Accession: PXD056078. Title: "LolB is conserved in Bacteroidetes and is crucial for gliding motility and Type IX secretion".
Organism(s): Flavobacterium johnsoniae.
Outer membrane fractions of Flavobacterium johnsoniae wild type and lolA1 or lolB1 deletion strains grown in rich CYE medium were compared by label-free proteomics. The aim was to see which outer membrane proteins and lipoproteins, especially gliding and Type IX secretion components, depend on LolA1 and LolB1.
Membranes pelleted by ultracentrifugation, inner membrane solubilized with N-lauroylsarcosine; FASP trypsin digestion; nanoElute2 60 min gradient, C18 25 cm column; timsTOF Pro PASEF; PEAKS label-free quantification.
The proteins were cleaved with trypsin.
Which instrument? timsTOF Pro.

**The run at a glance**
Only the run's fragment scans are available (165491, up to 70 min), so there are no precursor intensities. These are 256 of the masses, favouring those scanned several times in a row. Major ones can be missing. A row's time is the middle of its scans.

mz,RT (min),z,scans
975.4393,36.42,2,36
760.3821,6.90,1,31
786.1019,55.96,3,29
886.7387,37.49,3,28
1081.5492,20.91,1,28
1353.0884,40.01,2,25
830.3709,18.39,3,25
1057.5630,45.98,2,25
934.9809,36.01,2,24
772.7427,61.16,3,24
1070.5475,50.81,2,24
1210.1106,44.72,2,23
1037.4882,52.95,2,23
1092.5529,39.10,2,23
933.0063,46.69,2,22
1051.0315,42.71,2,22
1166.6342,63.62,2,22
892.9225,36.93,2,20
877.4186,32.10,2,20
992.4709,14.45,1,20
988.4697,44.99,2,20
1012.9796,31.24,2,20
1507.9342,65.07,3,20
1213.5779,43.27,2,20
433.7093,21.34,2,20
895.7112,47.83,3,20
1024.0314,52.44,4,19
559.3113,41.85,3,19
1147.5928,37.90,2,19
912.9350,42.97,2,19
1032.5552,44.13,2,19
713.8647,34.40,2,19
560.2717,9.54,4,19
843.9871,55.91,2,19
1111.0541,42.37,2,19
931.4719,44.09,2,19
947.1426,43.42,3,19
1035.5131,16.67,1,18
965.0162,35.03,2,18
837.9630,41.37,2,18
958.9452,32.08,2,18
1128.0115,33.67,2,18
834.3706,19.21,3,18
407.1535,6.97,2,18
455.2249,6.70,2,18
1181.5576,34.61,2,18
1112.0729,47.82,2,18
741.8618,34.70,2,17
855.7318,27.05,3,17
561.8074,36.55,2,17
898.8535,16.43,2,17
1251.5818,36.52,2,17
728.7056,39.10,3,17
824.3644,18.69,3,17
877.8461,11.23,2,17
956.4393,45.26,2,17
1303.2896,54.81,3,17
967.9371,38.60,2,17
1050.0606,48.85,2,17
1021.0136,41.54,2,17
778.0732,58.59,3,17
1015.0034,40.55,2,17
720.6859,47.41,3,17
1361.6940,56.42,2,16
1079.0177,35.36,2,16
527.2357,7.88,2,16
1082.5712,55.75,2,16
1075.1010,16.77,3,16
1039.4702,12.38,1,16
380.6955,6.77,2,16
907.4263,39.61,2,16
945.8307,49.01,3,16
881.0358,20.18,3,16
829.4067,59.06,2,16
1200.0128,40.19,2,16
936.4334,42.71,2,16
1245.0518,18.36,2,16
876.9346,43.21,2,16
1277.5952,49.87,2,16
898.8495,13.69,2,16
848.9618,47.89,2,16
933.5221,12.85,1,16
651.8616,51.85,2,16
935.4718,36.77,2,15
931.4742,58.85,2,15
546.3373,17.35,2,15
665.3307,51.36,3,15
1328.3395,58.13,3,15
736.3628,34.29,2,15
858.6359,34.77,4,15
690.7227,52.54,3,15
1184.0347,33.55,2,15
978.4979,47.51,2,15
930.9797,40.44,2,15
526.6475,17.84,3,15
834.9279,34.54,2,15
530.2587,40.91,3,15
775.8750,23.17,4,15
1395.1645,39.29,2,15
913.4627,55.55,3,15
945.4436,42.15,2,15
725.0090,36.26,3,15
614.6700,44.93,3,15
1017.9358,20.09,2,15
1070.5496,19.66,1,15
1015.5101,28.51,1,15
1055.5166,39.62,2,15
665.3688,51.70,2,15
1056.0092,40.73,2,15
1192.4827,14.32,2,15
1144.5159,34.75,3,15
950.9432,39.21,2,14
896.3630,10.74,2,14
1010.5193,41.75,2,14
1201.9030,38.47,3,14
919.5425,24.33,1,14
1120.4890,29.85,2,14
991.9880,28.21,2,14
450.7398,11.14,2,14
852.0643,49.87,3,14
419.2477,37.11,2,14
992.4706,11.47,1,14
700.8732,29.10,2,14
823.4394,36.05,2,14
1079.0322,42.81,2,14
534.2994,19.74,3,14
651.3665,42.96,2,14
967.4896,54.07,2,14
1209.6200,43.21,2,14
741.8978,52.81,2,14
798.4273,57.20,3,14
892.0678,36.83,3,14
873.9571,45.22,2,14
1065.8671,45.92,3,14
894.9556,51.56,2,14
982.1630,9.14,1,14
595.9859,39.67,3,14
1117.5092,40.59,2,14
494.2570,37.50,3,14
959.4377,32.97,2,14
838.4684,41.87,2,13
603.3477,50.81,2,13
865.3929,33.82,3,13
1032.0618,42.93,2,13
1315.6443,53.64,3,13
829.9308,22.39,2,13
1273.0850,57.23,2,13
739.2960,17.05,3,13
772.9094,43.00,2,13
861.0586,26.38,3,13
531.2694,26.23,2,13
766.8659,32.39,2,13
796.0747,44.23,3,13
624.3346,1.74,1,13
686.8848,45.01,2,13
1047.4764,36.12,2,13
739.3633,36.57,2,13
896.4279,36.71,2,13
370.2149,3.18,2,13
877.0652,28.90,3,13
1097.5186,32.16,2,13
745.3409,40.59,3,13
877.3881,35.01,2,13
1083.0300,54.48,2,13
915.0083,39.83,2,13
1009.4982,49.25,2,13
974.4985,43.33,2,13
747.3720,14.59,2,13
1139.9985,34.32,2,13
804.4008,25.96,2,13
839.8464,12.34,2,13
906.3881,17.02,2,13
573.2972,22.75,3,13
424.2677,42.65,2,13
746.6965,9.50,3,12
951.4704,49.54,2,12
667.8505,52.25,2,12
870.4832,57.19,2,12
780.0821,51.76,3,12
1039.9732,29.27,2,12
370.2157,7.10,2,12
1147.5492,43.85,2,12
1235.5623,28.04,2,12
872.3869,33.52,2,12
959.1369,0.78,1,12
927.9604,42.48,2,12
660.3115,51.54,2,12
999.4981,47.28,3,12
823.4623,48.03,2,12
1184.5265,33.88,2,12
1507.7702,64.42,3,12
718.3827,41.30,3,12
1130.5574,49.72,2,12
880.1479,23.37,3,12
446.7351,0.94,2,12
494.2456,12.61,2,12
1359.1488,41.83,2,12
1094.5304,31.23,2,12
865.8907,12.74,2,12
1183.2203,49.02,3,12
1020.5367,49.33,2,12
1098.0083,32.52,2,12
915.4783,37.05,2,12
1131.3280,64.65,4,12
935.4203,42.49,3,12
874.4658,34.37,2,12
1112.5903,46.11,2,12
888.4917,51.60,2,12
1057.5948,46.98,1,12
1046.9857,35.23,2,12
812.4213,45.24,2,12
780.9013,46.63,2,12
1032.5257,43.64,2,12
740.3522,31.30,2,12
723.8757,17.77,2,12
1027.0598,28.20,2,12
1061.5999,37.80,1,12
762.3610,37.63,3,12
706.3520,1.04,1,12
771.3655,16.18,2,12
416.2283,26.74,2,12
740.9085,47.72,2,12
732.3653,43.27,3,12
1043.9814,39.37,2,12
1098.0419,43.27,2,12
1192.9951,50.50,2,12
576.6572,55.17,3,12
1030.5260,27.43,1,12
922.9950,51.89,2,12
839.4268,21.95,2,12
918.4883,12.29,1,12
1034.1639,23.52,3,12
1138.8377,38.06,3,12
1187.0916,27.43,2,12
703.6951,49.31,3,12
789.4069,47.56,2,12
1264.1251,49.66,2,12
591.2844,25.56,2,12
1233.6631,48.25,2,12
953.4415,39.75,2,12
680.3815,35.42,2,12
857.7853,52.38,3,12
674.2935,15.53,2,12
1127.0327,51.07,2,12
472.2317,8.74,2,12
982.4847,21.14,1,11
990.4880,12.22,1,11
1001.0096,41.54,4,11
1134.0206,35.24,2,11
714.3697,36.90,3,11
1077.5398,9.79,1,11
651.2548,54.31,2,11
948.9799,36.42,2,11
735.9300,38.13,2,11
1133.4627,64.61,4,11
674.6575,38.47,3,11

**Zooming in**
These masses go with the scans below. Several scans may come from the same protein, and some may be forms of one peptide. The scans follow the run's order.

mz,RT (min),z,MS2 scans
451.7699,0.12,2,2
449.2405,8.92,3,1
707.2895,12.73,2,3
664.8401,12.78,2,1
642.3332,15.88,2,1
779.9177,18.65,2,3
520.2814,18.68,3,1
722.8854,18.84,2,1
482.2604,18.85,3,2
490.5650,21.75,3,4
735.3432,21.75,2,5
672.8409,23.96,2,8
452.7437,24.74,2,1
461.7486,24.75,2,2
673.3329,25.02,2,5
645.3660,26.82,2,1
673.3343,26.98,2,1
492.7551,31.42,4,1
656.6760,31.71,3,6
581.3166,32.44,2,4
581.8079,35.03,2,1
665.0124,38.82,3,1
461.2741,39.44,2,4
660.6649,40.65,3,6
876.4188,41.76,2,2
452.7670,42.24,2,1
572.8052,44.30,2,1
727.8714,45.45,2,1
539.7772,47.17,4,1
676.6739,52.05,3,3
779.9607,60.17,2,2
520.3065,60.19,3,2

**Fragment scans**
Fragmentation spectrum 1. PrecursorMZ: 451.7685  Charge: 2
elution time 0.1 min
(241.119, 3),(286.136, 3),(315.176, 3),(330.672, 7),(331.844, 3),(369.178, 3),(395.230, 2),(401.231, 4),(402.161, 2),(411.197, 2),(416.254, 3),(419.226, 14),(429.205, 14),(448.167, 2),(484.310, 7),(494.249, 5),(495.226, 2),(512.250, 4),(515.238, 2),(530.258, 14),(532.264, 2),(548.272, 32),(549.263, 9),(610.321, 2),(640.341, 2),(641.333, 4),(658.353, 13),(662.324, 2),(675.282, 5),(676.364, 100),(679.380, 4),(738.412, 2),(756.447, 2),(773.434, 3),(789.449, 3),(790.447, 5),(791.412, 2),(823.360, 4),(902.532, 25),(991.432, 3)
Top hit: LIKEGNTK (98%)
From: Protein translocase subunit SecA (secA, A5F9W6)
Assignments:
- 395.23: y_7(2+)
- 402.16: int. EGNT
- 419.23: y_4
- 484.31: b_4
- 530.26: y_5-H2O
- 548.27: y_5
- 658.35: y_6-H2O
- 676.36: y_6
- 738.41: b_7-H2O
- 789.45: y_7
- 902.53: precursor

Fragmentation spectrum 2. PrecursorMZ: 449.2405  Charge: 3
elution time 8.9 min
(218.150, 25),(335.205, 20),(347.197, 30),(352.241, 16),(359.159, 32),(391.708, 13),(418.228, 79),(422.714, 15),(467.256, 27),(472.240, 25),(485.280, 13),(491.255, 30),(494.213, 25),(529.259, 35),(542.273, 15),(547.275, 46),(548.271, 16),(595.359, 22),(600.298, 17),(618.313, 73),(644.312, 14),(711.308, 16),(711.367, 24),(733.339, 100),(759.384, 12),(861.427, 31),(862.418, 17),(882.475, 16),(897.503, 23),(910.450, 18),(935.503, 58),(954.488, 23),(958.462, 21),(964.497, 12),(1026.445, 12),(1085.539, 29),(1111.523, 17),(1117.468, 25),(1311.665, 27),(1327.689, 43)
Top hit: QKLDKDAEAEAK (99%)
From: Protein translocase subunit SecA (secA, A5F9W6)
Assignments:
- 218.15: y_2
- 347.20: y_3
- 352.24: b_3-H2O
- 359.16: int. DKD
- 391.71: b_7-NH3(2+)
- 418.23: y_4
- 422.71: y_8-NH3(2+)
- 467.26: b_4-H2O
- 472.24: int. LDKD
- 485.28: b_4
- 491.26: b_9-H2O(2+)
- 529.26: y_5-H2O
- 547.28: y_5
- 595.36: b_5-H2O
- 600.30: b_11(2+)
- 618.31: y_6
- 711.37: b_6-NH3
- 733.34: y_7
- 861.43: y_8
- 910.45: b_8-H2O
- 958.46: y_9-H2O
- 1111.52: b_10-NH3

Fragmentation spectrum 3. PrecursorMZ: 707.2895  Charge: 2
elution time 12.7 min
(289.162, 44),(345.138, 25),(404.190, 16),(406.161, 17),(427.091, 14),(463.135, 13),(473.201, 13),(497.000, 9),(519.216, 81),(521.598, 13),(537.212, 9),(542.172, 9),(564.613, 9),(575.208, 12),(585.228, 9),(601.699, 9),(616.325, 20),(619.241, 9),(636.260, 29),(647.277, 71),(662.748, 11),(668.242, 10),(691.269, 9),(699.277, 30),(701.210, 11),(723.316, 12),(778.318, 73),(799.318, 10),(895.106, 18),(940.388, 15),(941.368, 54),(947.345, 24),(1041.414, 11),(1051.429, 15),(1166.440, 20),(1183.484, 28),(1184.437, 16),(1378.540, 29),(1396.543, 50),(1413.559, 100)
Top hit: TENQYMQDN(deam)NR (95%)
From: Protein translocase subunit SecA (secA, A5F9W6)
Assignments:
- 289.16: y_2
- 345.14: b_3
- 404.19: y_3
- 473.20: b_4
- 519.22: y_4
- 537.21: int. NQYM
- 619.24: b_5-NH3
- 636.26: b_5
- 647.28: y_5
- 778.32: y_6
- 941.37: y_7
- 1051.43: y_8-H2O
- 1166.44: y_9-NH3
- 1183.48: y_9

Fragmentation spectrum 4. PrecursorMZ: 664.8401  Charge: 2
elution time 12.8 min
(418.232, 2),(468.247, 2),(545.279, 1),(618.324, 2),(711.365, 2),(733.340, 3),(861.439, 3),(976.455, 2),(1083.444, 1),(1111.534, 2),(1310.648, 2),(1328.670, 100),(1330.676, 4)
Compared with scan 2, the neutral mass is about 17.03 Da lighter. Shared peaks include that scan's y_4, y_7 and y_8. Moved by the same mass: scan 2's b_4 to 468.25.
Top hit: (pyro)-QKLDKDAEAEAK (90%)
From: Protein translocase subunit SecA (secA, A5F9W6)
Assignments:
- 418.23: y_4
- 468.25: b_4
- 545.28: y_10(2+)
- 711.37: b_6
- 733.34: y_7
- 861.44: y_8
- 976.46: y_9
- 1111.53: b_10
- 1328.67: precursor

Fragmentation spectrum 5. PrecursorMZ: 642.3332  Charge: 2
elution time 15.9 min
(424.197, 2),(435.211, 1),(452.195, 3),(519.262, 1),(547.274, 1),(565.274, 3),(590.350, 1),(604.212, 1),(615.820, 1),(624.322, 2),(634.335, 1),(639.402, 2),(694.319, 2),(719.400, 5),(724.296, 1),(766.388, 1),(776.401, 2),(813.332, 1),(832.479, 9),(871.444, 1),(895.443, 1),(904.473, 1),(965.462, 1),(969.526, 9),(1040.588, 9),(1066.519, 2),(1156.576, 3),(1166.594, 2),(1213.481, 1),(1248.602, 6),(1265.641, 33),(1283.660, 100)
Top hit: ENAHIEVTATAK (99%)
From: Protein translocase subunit SecA (secA, A5F9W6)
Assignments:
- 424.20: a_4
- 452.20: b_4
- 565.27: b_5
- 590.35: y_6
- 694.32: b_6
- 719.40: y_7
- 832.48: y_8
- 965.46: b_9
- 969.53: y_9
- 1040.59: y_10
- 1066.52: b_10
- 1283.66: precursor

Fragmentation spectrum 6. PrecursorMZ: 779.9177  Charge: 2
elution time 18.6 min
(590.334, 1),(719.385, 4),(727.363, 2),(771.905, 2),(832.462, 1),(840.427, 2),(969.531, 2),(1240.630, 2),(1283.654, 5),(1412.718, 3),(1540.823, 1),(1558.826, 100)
Compared with scan 5, the neutral mass is about 275.17 Da heavier. Shared peaks include that scan's y_7, y_8 and y_9. Moved by the same mass: that scan's b_4 to 727.36 (b_6 here), b_5 to 840.43 (b_7 here), b_9 to 1240.63 (b_11 here).
Top hit: FKENAHIEVTATAK (90%)
From: Protein translocase subunit SecA (secA, A5F9W6)
Assignments:
- 719.39: y_7
- 727.36: b_6
- 832.46: y_8
- 840.43: b_7
- 969.53: y_9
- 1240.63: b_11
- 1283.65: y_12
- 1412.72: b_13

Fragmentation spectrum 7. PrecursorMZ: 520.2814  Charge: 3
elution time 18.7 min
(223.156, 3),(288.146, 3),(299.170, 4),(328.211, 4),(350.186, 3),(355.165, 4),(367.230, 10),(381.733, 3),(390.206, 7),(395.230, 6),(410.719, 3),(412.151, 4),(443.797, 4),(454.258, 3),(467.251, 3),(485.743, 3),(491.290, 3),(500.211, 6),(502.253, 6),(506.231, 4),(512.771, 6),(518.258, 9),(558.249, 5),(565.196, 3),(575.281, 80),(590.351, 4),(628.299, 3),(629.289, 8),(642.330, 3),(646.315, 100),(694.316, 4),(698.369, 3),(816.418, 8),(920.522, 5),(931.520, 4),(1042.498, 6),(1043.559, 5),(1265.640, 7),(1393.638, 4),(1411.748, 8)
Top hit: FKENAHIEVTATAK (90%)
From: Protein translocase subunit SecA (secA, A5F9W6)
Assignments:
- 491.29: y_5
- 590.35: y_6
- 642.33: y_12(2+)
- 1265.64: y_12-H2O
- 1411.75: y_13

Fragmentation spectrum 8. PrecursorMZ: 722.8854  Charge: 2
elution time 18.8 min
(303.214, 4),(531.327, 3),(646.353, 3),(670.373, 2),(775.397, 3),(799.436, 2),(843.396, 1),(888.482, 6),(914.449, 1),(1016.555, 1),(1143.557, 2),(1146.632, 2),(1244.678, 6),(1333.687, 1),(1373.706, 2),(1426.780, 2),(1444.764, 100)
Top hit: AEVEKIEDIDKR (99%)
From: Protein translocase subunit SecA (secA, A5F9W6)
Assignments:
- 303.21: y_2
- 531.33: y_4
- 646.35: y_5
- 670.37: b_6
- 775.40: y_6
- 888.48: y_7
- 914.45: b_8
- 1244.68: y_10
- 1373.71: y_11
- 1444.76: precursor

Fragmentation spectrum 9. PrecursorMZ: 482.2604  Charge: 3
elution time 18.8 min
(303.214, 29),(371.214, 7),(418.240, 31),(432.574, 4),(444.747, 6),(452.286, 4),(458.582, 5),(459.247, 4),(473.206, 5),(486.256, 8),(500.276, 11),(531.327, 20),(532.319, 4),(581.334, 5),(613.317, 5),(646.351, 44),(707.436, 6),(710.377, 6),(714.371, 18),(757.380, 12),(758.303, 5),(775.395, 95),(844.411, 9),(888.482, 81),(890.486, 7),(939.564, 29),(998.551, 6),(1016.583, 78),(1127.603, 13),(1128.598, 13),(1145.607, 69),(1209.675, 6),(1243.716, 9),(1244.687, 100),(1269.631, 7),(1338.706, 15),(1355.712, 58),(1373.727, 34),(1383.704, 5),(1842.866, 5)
Same neutral mass as scan 8, at another charge and at about the same time. The peaks in common include scan 8's y_2, y_4, y_5, y_6, y_7, y_10 and y_11.
Top hit: AEVEKIEDIDKR (99%)
From: Protein translocase subunit SecA (secA, A5F9W6)
Assignments:
- 303.21: y_2
- 418.24: y_3
- 444.75: y_7(2+)
- 458.58: y_11(3+)
- 486.26: int. EVEK
- 500.28: y_8-NH3(2+)
- 531.33: y_4
- 646.35: y_5
- 757.38: y_6-H2O
- 775.40: y_6
- 888.48: y_7
- 998.55: y_8-H2O
- 1016.58: y_8
- 1127.60: y_9-H2O
- 1128.60: y_9-NH3
- 1145.61: y_9
- 1244.69: y_10
- 1355.71: y_11-H2O
- 1373.73: y_11

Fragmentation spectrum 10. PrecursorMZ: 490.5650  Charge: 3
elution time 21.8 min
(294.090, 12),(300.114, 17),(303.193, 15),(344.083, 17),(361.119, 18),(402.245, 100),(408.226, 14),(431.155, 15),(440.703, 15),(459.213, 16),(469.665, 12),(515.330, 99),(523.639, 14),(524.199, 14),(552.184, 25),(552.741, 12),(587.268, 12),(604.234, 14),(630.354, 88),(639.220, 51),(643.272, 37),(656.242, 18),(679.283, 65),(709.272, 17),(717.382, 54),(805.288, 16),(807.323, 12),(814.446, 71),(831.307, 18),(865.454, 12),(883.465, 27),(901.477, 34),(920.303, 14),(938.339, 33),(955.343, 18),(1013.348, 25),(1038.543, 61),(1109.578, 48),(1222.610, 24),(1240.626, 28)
Top hit: DNMAHSPSDLVQR (99%)
From: Protein translocase subunit SecA (secA, A5F9W6)
Assignments:
- 361.12: b_3
- 402.25: y_3
- 469.67: b_9-NH3(2+)
- 515.33: y_4
- 552.18: b_5-NH3
- 630.35: y_5
- 639.22: b_6-NH3
- 656.24: b_6
- 717.38: y_6
- 814.45: y_7
- 883.47: y_8-H2O
- 901.48: y_8
- 938.34: b_9-NH3
- 955.34: b_9
- 1038.54: y_9
- 1109.58: y_10
- 1222.61: y_11-H2O
- 1240.63: y_11

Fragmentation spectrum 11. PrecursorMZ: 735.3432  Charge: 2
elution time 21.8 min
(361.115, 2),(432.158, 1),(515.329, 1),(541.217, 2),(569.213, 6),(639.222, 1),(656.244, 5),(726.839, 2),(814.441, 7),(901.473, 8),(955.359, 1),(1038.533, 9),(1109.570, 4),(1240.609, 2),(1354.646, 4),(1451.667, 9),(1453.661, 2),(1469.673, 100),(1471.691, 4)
The same neutral mass as scan 10, at another charge and at about the same time. The peaks in common include scan 10's b_6, b_9, y_4, y_7, y_8, y_9, y_10 and y_11.
Top hit: DNMAHSPSDLVQR (99%)
From: Protein translocase subunit SecA (secA, A5F9W6)
Assignments:
- 361.12: b_3
- 432.16: b_4
- 515.33: y_4
- 541.22: a_5
- 569.21: b_5
- 639.22: b_6-NH3
- 656.24: b_6
- 814.44: y_7
- 901.47: y_8
- 955.36: b_9
- 1038.53: y_9
- 1109.57: y_10
- 1240.61: y_11
- 1354.65: y_12
- 1469.67: precursor

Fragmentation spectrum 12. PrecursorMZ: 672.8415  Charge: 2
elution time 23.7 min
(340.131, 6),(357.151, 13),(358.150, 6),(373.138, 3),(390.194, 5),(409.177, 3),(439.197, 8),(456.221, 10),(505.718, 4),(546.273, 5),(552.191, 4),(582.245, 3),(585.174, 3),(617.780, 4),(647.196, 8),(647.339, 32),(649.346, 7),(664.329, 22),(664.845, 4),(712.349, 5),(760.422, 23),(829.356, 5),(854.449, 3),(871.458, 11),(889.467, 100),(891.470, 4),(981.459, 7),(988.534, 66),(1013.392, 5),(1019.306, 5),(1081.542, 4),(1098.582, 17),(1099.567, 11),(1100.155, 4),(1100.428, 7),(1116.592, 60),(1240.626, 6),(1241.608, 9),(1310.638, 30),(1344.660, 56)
Top hit: NNQVELTDNGIK (90%)
From: Protein translocase subunit SecA (secA, A5F9W6)
Assignments:
- 357.15: b_3
- 439.20: b_4-NH3
- 456.22: b_4
- 647.34: y_6
- 664.33: precursor-NH3(2+)
- 760.42: y_7
- 871.46: y_8-H2O
- 889.47: y_8
- 988.53: y_9
- 1098.58: y_10-H2O
- 1099.57: y_10-NH3
- 1116.59: y_10

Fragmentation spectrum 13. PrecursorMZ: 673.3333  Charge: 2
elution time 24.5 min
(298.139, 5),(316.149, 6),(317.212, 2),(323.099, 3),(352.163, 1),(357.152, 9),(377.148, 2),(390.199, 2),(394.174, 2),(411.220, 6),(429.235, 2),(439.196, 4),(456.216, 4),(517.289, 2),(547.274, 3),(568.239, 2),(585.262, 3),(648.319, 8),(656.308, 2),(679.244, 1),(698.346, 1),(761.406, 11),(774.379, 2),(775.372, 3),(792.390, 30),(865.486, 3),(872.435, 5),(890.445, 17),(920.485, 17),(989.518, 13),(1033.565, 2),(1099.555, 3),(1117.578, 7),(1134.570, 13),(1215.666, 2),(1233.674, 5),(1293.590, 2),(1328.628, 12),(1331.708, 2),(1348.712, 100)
Relative to scan 12, the neutral mass is about 0.98 Da heavier. Recurring here: scan 12's b_3 and b_4. Moved by the same mass: scan 12's y_6 to 648.32, y_7 to 761.41, y_8 to 890.45, y_9 to 989.52, y_10 to 1117.58.
Top hit: NNQVELTDN(deam)GIK (95%)
From: Protein translocase subunit SecA (secA, A5F9W6)
Assignments:
- 316.15: y_6-NH3(2+)
- 317.21: y_3
- 357.15: b_3
- 439.20: b_4-NH3
- 456.22: b_4
- 547.27: y_5
- 568.24: b_5-NH3
- 585.26: b_5
- 648.32: y_6
- 698.35: b_6
- 761.41: y_7
- 872.44: y_8-H2O
- 890.45: y_8
- 989.52: y_9
- 1099.56: y_10-H2O
- 1117.58: y_10

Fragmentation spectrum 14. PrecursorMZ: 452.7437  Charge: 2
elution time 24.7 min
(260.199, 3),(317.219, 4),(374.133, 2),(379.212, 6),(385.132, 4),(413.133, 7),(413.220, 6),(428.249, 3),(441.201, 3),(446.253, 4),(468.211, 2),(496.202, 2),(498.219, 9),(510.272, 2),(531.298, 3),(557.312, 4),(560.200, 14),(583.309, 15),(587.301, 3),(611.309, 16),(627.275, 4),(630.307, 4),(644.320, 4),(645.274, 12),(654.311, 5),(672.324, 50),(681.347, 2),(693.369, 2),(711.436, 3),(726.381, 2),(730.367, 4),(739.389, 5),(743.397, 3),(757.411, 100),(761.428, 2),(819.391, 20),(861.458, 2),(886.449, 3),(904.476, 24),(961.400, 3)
Top hit: FLS(-h2o)EEGIK (50%); FLSE(-h2o)EGIK (35%); FLSEE(-h2o)GIK (5%)
Too few site-determining ions to place the modification firmly.
From: Protein translocase subunit SecA (secA, A5F9W6)
Assignments, taking the likeliest candidate:
- 260.20: y_2
- 317.22: y_3
- 379.21: y_7(2+)
- 428.25: y_4-H2O
- 441.20: int. LS(-h2o)EE
- 446.25: y_4
- 627.28: b_6-H2O
- 644.32: y_6
- 739.39: y_7-H2O
- 757.41: y_7
- 904.48: precursor

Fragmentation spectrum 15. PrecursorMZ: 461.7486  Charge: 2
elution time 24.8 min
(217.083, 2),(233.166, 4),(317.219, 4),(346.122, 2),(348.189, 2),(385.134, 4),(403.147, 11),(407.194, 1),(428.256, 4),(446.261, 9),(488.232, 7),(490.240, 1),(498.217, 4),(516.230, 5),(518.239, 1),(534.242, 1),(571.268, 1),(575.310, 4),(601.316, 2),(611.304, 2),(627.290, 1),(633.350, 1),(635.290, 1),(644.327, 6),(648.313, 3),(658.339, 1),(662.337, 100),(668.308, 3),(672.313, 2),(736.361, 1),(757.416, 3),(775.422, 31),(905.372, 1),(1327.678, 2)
Top hit: FLSEEGIK (99%)
From: Protein translocase subunit SecA (secA, A5F9W6)
Assignments:
- 217.08: int. SE
- 233.17: a_2
- 317.22: y_3
- 348.19: b_3
- 403.15: int. SEEG
- 428.26: y_4-H2O
- 446.26: y_4
- 575.31: y_5
- 644.33: y_6-H2O
- 662.34: y_6
- 757.42: y_7-H2O
- 775.42: y_7

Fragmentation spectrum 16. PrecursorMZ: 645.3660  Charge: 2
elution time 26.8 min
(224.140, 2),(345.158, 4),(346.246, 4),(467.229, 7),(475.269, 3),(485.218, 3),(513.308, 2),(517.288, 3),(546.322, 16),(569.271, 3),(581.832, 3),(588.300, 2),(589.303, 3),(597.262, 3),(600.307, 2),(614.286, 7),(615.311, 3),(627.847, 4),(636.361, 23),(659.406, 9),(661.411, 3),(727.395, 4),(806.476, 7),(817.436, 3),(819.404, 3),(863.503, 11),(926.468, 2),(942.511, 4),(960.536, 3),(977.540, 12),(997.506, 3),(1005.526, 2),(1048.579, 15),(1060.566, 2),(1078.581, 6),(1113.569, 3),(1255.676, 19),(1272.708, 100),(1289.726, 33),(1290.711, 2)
Top hit: QLANGFLAEAKK (99%)
From: Protein translocase subunit SecA (secA, A5F9W6)
Assignments:
- 224.14: b_2-H2O
- 346.25: y_3
- 467.23: b_5-NH3
- 546.32: y_5
- 614.29: b_6-NH3
- 636.36: precursor-H2O(2+)
- 659.41: y_6
- 806.48: y_7
- 863.50: y_8
- 926.47: b_9-H2O
- 977.54: y_9
- 997.51: b_10-H2O
- 1048.58: y_10
- 1289.73: precursor

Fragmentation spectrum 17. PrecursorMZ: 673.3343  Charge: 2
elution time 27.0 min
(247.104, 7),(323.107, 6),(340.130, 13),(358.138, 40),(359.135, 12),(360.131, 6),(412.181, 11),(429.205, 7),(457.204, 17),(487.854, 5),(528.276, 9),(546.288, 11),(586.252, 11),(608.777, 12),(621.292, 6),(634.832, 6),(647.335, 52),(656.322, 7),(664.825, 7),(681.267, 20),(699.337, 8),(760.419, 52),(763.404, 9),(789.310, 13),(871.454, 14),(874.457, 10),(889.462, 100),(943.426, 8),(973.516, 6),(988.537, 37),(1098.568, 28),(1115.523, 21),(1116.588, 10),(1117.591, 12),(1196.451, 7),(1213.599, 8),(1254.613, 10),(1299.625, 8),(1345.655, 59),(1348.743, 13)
Compared with scan 12, the neutral mass is about 0.99 Da heavier. The peaks in common include scan 12's y_6, y_7, y_8, y_9 and y_10. Shifted by that mass: scan 12's b_3 to 358.14, b_4 to 457.20.
Top hit: N(deam)NQVELTDNGIK (70%); NN(deam)QVELTDNGIK (25%)
Too few site-determining ions to place the modification firmly.
From: Protein translocase subunit SecA (secA, A5F9W6)
Assignments, taking the likeliest candidate:
- 358.14: b_3
- 457.20: b_4
- 528.28: y_5-H2O
- 546.29: y_5
- 586.25: b_5
- 647.34: y_6
- 664.83: precursor-NH3(2+)
- 699.34: b_6
- 760.42: y_7
- 871.45: y_8-H2O
- 889.46: y_8
- 988.54: y_9
- 1116.59: y_10
- 1117.59: y_10 M+1
- 1213.60: y_11-NH3
- 1345.66: precursor

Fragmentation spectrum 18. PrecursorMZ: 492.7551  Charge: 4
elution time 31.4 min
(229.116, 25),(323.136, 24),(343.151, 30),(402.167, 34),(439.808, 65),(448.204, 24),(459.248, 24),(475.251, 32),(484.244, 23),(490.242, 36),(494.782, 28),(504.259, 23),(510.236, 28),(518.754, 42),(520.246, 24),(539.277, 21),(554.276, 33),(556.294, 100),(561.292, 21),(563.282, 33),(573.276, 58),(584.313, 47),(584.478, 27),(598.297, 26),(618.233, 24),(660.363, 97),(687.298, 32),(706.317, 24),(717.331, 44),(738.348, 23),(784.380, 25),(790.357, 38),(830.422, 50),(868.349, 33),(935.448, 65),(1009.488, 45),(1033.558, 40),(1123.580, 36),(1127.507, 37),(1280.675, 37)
Top hit: DREFSATKPYIVIDGEK (90%)
From: Protein translocase subunit SecA (secA, A5F9W6)
Assignments:
- 448.20: y_4
- 561.29: y_5
- 598.30: b_10(2+)
- 660.36: y_6
- 706.32: b_6
- 935.45: b_8
- 1033.56: y_9

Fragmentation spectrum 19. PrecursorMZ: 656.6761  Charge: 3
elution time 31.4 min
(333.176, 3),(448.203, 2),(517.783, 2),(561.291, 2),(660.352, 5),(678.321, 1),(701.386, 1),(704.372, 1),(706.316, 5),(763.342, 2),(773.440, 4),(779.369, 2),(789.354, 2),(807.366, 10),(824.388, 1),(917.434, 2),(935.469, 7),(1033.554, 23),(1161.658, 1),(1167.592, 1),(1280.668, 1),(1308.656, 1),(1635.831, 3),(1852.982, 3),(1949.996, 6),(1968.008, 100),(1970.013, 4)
The same neutral mass as scan 18, in a different charge state and at about the same time. Recurring here: that scan's b_6, b_8, y_4, y_5, y_6 and y_9.
Top hit: DREFSATKPYIVIDGEK (99%)
From: Protein translocase subunit SecA (secA, A5F9W6)
Assignments:
- 333.18: y_3
- 448.20: y_4
- 561.29: y_5
- 660.35: y_6
- 678.32: a_6
- 701.39: int. PYIVID
- 704.37: b_12(2+)
- 706.32: b_6
- 773.44: y_7
- 779.37: a_7
- 789.35: b_7-H2O
- 807.37: b_7
- 917.43: b_8-H2O
- 935.47: b_8
- 1033.55: y_9
- 1161.66: y_10
- 1280.67: a_11
- 1308.66: b_11
- 1635.83: b_14
- 1852.98: y_16
- 1968.01: precursor

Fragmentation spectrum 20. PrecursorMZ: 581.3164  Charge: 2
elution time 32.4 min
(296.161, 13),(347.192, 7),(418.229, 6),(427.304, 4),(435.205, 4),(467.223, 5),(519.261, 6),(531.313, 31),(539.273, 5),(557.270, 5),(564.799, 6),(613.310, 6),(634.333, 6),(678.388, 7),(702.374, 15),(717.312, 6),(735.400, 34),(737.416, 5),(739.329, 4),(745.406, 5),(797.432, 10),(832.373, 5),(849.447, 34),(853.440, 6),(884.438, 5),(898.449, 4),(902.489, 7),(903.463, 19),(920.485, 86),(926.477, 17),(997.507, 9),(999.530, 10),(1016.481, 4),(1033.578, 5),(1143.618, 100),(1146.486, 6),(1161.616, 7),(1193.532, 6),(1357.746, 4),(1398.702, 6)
Compared with scan 16, the neutral mass is about 128.10 Da lighter. Moved by the same mass: scan 16's y_5 to 418.23 (y_4 here), y_6 to 531.31 (y_5 here), y_7 to 678.39 (y_6 here), y_8 to 735.40 (y_7 here), y_9 to 849.45 (y_8 here).
Top hit: QLANGFLAEAK (99%)
From: Protein translocase subunit SecA (secA, A5F9W6)
Assignments:
- 296.16: b_3-NH3
- 347.19: y_3
- 418.23: y_4
- 467.22: b_5-NH3
- 531.31: y_5
- 613.31: b_6-H2O
- 678.39: y_6
- 735.40: y_7
- 797.43: b_8-H2O
- 849.45: y_8
- 903.46: y_9-NH3
- 920.49: y_9
- 926.48: b_9-H2O
- 997.51: b_10-H2O
- 1033.58: y_10

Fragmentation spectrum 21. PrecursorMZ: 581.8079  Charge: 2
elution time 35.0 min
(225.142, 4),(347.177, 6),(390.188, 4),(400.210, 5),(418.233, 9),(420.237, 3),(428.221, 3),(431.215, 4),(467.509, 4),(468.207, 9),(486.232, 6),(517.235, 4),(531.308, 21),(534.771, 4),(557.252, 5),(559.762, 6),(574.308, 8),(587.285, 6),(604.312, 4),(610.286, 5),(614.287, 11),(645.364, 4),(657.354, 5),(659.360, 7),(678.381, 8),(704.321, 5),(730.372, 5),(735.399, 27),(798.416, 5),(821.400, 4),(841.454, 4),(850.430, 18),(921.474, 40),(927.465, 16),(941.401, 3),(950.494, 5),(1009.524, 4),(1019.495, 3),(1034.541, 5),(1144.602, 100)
Relative to scan 20, this peptide measures about 0.98 Da heavier. The peaks in common include that scan's y_4, y_5, y_6 and y_7. Shifted by that mass: scan 20's y_8 to 850.43, y_9 to 921.47, y_10 to 1034.54.
Top hit: QLAN(deam)GFLAEAK (99%)
From: Protein translocase subunit SecA (secA, A5F9W6)
Assignments:
- 418.23: y_4
- 428.22: b_4
- 468.21: b_5-NH3
- 531.31: y_5
- 614.29: b_6-H2O
- 678.38: y_6
- 735.40: y_7
- 798.42: b_8-H2O
- 850.43: y_8
- 921.47: y_9
- 927.47: b_9-H2O
- 1034.54: y_10

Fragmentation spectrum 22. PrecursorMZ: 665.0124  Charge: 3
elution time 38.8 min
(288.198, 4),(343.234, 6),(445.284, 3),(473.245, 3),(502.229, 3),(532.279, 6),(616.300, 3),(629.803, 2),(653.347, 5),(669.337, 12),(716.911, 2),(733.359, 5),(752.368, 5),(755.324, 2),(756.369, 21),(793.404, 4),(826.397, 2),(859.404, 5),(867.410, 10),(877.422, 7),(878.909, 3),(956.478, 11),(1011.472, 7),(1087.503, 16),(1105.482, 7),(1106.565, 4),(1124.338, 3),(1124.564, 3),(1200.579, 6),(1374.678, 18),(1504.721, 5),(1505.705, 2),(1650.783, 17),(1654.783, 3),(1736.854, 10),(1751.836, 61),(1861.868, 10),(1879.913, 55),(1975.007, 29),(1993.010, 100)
Top hit: IKTFESSLMSLSHDELR (99%)
From: Protein translocase subunit SecA (secA, A5F9W6)
Assignments:
- 288.20: y_2
- 343.23: b_3
- 532.28: y_4
- 669.34: y_5
- 752.37: y_13(2+)
- 756.37: y_6
- 793.40: b_7
- 867.41: y_15-H2O(2+)
- 956.48: y_8
- 1087.50: y_9
- 1106.57: b_10-H2O
- 1124.56: b_10
- 1374.68: y_12
- 1650.78: y_14
- 1751.84: y_15
- 1879.91: y_16
- 1993.01: precursor

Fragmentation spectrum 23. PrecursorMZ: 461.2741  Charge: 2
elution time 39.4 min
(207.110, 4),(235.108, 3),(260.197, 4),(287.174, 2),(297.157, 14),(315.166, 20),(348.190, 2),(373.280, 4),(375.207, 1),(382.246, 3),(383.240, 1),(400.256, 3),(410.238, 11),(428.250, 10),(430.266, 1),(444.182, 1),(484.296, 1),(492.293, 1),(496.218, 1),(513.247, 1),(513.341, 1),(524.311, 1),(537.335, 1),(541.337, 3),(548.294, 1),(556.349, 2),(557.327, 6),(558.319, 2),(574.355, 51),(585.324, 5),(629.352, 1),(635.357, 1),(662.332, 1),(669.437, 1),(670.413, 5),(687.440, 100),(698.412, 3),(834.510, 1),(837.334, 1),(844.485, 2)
Top hit: SFINSIIK (99%)
From: Protein translocase subunit SecA (secA, A5F9W6)
Assignments:
- 207.11: a_2
- 235.11: b_2
- 260.20: y_2
- 297.16: int. INS-H2O
- 315.17: int. INS
- 348.19: b_3
- 373.28: y_3
- 428.25: int. INSI
- 556.35: y_5-H2O
- 557.33: y_5-NH3
- 574.36: y_5
- 669.44: y_6-H2O
- 670.41: y_6-NH3
- 687.44: y_6
- 834.51: y_7

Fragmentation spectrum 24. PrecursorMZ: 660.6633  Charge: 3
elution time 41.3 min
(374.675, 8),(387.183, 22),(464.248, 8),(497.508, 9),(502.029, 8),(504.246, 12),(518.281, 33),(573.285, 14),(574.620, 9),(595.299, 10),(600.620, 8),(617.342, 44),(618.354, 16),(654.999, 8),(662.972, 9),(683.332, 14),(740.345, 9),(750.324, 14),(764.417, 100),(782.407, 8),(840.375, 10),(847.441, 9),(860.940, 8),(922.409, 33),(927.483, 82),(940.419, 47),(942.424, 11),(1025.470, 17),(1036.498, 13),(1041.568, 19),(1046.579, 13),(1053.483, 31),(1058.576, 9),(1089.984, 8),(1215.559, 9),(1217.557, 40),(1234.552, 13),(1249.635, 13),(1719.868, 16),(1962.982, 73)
Top hit: EMHKVDEALYFVIEEK (90%)
From: Protein translocase subunit SecA (secA, A5F9W6)
Assignments:
- 387.18: y_3-H2O
- 464.25: y_7(2+)
- 518.28: y_4
- 617.34: y_5
- 655.00: precursor-NH3(3+)
- 740.35: b_6
- 764.42: y_6
- 922.41: b_8-H2O
- 927.48: y_7
- 940.42: b_8
- 1053.48: b_9
- 1719.87: y_14

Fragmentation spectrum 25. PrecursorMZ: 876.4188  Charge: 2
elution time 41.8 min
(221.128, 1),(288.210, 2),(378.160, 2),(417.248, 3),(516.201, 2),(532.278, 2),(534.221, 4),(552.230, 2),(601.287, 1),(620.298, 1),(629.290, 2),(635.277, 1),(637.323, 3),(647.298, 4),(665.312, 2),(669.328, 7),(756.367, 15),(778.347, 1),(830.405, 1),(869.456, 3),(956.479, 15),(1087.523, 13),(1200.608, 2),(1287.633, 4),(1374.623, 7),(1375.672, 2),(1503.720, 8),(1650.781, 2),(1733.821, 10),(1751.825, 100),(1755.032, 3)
Against scan 22, the neutral mass is about 241.19 Da lighter. The peaks in common include that scan's y_4, y_5, y_6, y_8, y_9 and y_14.
Top hit: TFESSLMSLSHDELR (99%)
From: Protein translocase subunit SecA (secA, A5F9W6)
Assignments:
- 221.13: a_2
- 378.16: b_3
- 417.25: y_3
- 532.28: y_4
- 534.22: b_5-H2O
- 552.23: b_5
- 637.32: a_6
- 647.30: b_6-H2O
- 665.31: b_6
- 669.33: y_5
- 756.37: y_6
- 778.35: b_7-H2O
- 869.46: y_7
- 956.48: y_8
- 1087.52: y_9
- 1200.61: y_10
- 1287.63: y_11
- 1503.72: y_13
- 1650.78: y_14
- 1751.83: precursor

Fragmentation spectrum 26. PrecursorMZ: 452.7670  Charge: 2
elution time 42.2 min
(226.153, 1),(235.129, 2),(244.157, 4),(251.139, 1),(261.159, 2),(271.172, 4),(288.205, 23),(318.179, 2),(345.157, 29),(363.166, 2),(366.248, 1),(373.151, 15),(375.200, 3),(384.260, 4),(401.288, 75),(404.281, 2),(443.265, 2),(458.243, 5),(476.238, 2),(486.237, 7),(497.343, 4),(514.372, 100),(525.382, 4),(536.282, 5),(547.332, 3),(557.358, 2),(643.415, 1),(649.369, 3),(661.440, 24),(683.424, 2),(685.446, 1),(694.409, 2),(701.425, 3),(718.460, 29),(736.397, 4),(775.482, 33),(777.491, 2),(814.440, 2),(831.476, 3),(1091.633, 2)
Top hit: EGGFLLLR (99%)
From: Protein translocase subunit SecA (secA, A5F9W6)
Assignments:
- 261.16: int. FL
- 288.21: y_2
- 318.18: int. GFL
- 373.15: b_4-H2O
- 375.20: int. GGFL
- 384.26: y_3-NH3
- 401.29: y_3
- 486.24: b_5-H2O
- 497.34: y_4-NH3
- 514.37: y_4
- 661.44: y_5
- 718.46: y_6
- 775.48: y_7

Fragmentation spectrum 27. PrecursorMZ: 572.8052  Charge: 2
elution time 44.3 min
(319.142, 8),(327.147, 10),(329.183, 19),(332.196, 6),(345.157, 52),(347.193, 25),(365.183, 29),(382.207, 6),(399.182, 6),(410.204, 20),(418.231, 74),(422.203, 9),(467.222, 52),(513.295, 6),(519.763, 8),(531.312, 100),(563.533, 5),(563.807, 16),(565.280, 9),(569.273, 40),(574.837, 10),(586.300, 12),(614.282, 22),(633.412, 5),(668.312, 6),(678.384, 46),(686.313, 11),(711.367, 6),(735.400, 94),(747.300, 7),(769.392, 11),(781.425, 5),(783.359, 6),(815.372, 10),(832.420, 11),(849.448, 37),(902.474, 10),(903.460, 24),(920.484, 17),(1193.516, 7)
Compared with scan 20, the neutral mass is about 17.02 Da lighter. Shared peaks include that scan's y_3, y_4, y_5, y_6, y_7, y_8 and y_9.
Top hit: (pyro)-QLANGFLAEAK (99%)
From: Protein translocase subunit SecA (secA, A5F9W6)
Assignments:
- 319.14: int. NGF
- 329.18: y_3-H2O
- 332.20: int. FLA
- 347.19: y_3
- 382.21: a_4
- 410.20: b_4
- 418.23: y_4
- 467.22: b_5
- 531.31: y_5
- 563.81: precursor-H2O(2+)
- 678.38: y_6
- 735.40: y_7
- 832.42: y_8-NH3
- 849.45: y_8
- 902.47: y_9-H2O
- 903.46: y_9-NH3
- 920.48: y_9

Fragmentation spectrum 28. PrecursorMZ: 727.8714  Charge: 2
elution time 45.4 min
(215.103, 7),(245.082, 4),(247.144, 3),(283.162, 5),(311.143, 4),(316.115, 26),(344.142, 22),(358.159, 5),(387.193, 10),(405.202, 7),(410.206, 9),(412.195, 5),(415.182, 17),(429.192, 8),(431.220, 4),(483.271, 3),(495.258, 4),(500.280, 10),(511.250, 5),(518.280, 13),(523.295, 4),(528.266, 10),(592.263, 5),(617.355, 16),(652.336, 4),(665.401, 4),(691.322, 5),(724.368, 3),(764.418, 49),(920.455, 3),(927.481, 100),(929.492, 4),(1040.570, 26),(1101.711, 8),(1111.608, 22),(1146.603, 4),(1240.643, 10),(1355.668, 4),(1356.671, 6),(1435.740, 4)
Compared with scan 24, the neutral mass is about 525.24 Da lighter. Recurring here: that scan's y_4, y_5, y_6 and y_7. Shifted by that mass: scan 24's b_6 to 215.10 (b_2 here), b_8 to 415.18 (b_4 here).
Top hit: VDEALYFVIEEK (99%)
From: Protein translocase subunit SecA (secA, A5F9W6)
Assignments:
- 215.10: b_2
- 247.14: int. FV
- 316.12: int. DEA
- 344.14: b_3
- 387.19: y_3-H2O
- 405.20: y_3
- 410.21: int. YFV
- 415.18: b_4
- 495.26: int. ALYF
- 500.28: y_4-H2O
- 518.28: y_4
- 523.30: int. LYFV
- 528.27: b_5
- 617.36: y_5
- 691.32: b_6
- 764.42: y_6
- 927.48: y_7
- 1040.57: y_8
- 1111.61: y_9
- 1240.64: y_10
- 1355.67: y_11
- 1356.67: y_11 M+1

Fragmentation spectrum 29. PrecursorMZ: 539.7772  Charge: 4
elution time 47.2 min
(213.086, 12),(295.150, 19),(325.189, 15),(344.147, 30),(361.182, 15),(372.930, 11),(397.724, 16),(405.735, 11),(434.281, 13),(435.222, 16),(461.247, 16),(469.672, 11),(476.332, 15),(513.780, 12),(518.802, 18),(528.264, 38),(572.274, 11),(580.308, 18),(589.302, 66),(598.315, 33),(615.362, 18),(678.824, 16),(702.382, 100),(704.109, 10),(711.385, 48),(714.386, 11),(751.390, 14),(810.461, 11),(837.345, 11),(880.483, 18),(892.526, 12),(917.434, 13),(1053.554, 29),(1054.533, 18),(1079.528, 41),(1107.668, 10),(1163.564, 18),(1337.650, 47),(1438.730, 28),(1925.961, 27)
Top hit: KHNFAIVDEVDSVLIDDAR (90%)
From: Protein translocase subunit SecA (secA, A5F9W6)
Assignments:
- 295.15: y_5(2+)
- 344.15: int. VDE
- 361.18: y_3
- 405.74: b_7(2+)
- 572.27: y_5-NH3
- 580.31: b_5-H2O
- 589.30: y_5
- 598.32: b_5
- 702.38: y_6
- 711.39: b_6
- 810.46: b_7
- 1054.53: b_9
- 1337.65: b_12-H2O

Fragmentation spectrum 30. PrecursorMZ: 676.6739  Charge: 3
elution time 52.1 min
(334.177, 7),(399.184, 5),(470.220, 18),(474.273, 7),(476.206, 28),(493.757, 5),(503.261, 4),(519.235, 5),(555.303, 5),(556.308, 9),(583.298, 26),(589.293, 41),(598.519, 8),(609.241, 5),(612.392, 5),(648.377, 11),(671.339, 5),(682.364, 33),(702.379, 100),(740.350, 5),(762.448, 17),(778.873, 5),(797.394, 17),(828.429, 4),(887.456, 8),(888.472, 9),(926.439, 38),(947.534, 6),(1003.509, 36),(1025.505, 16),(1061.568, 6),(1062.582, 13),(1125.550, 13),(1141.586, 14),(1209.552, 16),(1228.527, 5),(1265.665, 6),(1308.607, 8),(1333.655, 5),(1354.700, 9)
Relative to scan 29, the neutral mass is about 128.08 Da lighter. Shared peaks include that scan's y_5 and y_6. Shifted by that mass: that scan's b_6 to 583.30 (b_5 here), b_9 to 926.44 (b_8 here).
Top hit: HNFAIVDEVDSVLIDDAR (99%)
From: Protein translocase subunit SecA (secA, A5F9W6)
Assignments:
- 399.18: b_3
- 470.22: b_4
- 476.21: y_4
- 555.30: a_5
- 583.30: b_5
- 589.29: y_5
- 682.36: b_6
- 702.38: y_6
- 797.39: b_7
- 888.47: y_8
- 926.44: b_8
- 1003.51: y_9
- 1025.51: b_9
- 1209.55: b_11-H2O
- 1308.61: b_12-H2O

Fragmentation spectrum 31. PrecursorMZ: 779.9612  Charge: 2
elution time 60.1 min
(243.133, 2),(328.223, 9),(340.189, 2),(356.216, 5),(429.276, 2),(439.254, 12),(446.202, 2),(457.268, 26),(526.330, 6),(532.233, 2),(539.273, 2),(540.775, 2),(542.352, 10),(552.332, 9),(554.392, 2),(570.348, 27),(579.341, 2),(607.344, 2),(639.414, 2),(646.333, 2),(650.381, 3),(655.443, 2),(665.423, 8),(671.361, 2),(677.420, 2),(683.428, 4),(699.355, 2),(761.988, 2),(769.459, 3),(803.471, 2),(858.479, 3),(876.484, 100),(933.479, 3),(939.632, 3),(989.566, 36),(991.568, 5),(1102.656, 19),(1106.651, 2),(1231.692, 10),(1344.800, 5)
Top hit: TLLEILPEAFSVVK (99%)
From: Protein translocase subunit SecA (secA, A5F9W6)
Assignments:
- 243.13: int. LE
- 328.22: b_3
- 340.19: int. LPE
- 356.22: int. LLE
- 439.25: b_4-H2O
- 457.27: b_4
- 542.35: a_5
- 552.33: b_5-H2O
- 570.35: b_5
- 579.34: y_5
- 607.34: y_11-H2O(2+)
- 650.38: y_6
- 655.44: a_6
- 665.42: b_6-H2O
- 683.43: b_6
- 858.48: y_8-H2O
- 876.48: y_8
- 989.57: y_9
- 1102.66: y_10
- 1231.69: y_11
- 1344.80: y_12

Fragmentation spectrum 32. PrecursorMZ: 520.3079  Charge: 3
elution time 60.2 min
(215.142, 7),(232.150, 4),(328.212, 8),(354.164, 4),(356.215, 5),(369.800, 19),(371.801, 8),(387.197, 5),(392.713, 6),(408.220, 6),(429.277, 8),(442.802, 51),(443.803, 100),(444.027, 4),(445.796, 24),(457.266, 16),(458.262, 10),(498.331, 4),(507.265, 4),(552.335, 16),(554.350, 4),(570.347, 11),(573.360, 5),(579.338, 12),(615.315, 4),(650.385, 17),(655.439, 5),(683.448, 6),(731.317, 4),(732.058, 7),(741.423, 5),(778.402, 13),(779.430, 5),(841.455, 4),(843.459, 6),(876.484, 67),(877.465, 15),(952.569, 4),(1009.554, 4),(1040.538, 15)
The same neutral mass as scan 31, at another charge and at about the same time. Shared peaks include that scan's b_4, b_5, y_6 and y_8.
Top hit: TLLEILPEAFSVVK (90%)
From: Protein translocase subunit SecA (secA, A5F9W6)
Assignments:
- 215.14: b_2
- 457.27: b_4
- 552.34: b_5-H2O
- 570.35: b_5
- 650.39: y_6
- 779.43: y_7
- 876.48: y_8

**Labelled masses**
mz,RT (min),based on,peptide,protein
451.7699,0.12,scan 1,LIKEGNTK,secA
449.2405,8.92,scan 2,QKLDKDAEAEAK,secA
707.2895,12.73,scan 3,TENQYMQDN(deam)NR,secA
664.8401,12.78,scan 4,(pyro)-QKLDKDAEAEAK,secA
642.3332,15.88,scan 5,ENAHIEVTATAK,secA
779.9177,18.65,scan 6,FKENAHIEVTATAK,secA
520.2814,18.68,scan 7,FKENAHIEVTATAK,secA
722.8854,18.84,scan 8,AEVEKIEDIDKR,secA
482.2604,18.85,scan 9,AEVEKIEDIDKR,secA
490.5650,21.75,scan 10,DNMAHSPSDLVQR,secA
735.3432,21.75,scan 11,DNMAHSPSDLVQR,secA
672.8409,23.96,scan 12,NNQVELTDNGIK,secA
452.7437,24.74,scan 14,FLS(-h2o)EEGIK (site uncertain),secA
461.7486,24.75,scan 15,FLSEEGIK,secA
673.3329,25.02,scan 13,NNQVELTDN(deam)GIK,secA
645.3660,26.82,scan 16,QLANGFLAEAKK,secA
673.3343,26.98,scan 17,N(deam)NQVELTDNGIK (site uncertain),secA
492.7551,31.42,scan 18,DREFSATKPYIVIDGEK,secA
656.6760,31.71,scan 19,DREFSATKPYIVIDGEK,secA
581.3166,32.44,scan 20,QLANGFLAEAK,secA
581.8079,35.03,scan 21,QLAN(deam)GFLAEAK,secA
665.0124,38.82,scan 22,IKTFESSLMSLSHDELR,secA
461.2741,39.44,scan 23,SFINSIIK,secA
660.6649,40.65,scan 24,EMHKVDEALYFVIEEK,secA
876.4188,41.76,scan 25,TFESSLMSLSHDELR,secA
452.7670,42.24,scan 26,EGGFLLLR,secA
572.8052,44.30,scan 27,(pyro)-QLANGFLAEAK,secA
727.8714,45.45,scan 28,VDEALYFVIEEK,secA
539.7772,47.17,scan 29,KHNFAIVDEVDSVLIDDAR,secA
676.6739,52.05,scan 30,HNFAIVDEVDSVLIDDAR,secA
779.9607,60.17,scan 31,TLLEILPEAFSVVK,secA
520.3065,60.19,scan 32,TLLEILPEAFSVVK,secA

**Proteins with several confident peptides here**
- Scans 1, 2, 3, 4, 5, 6, 7, 8, 9, 10, 11, 12, 13, 14, 15, 16, 17, 18, 19, 20, 21, 22, 23, 24, 25, 26, 27, 28, 29, 30, 31 and 32: 21 peptides of Protein translocase subunit SecA (secA, A5F9W6). These scans cover residues 2-9, 30-46, 72-83, 104-117, 123-153, 280-311, 344-371, 385-392, 398-436 and 462-473 of its 1114 residues.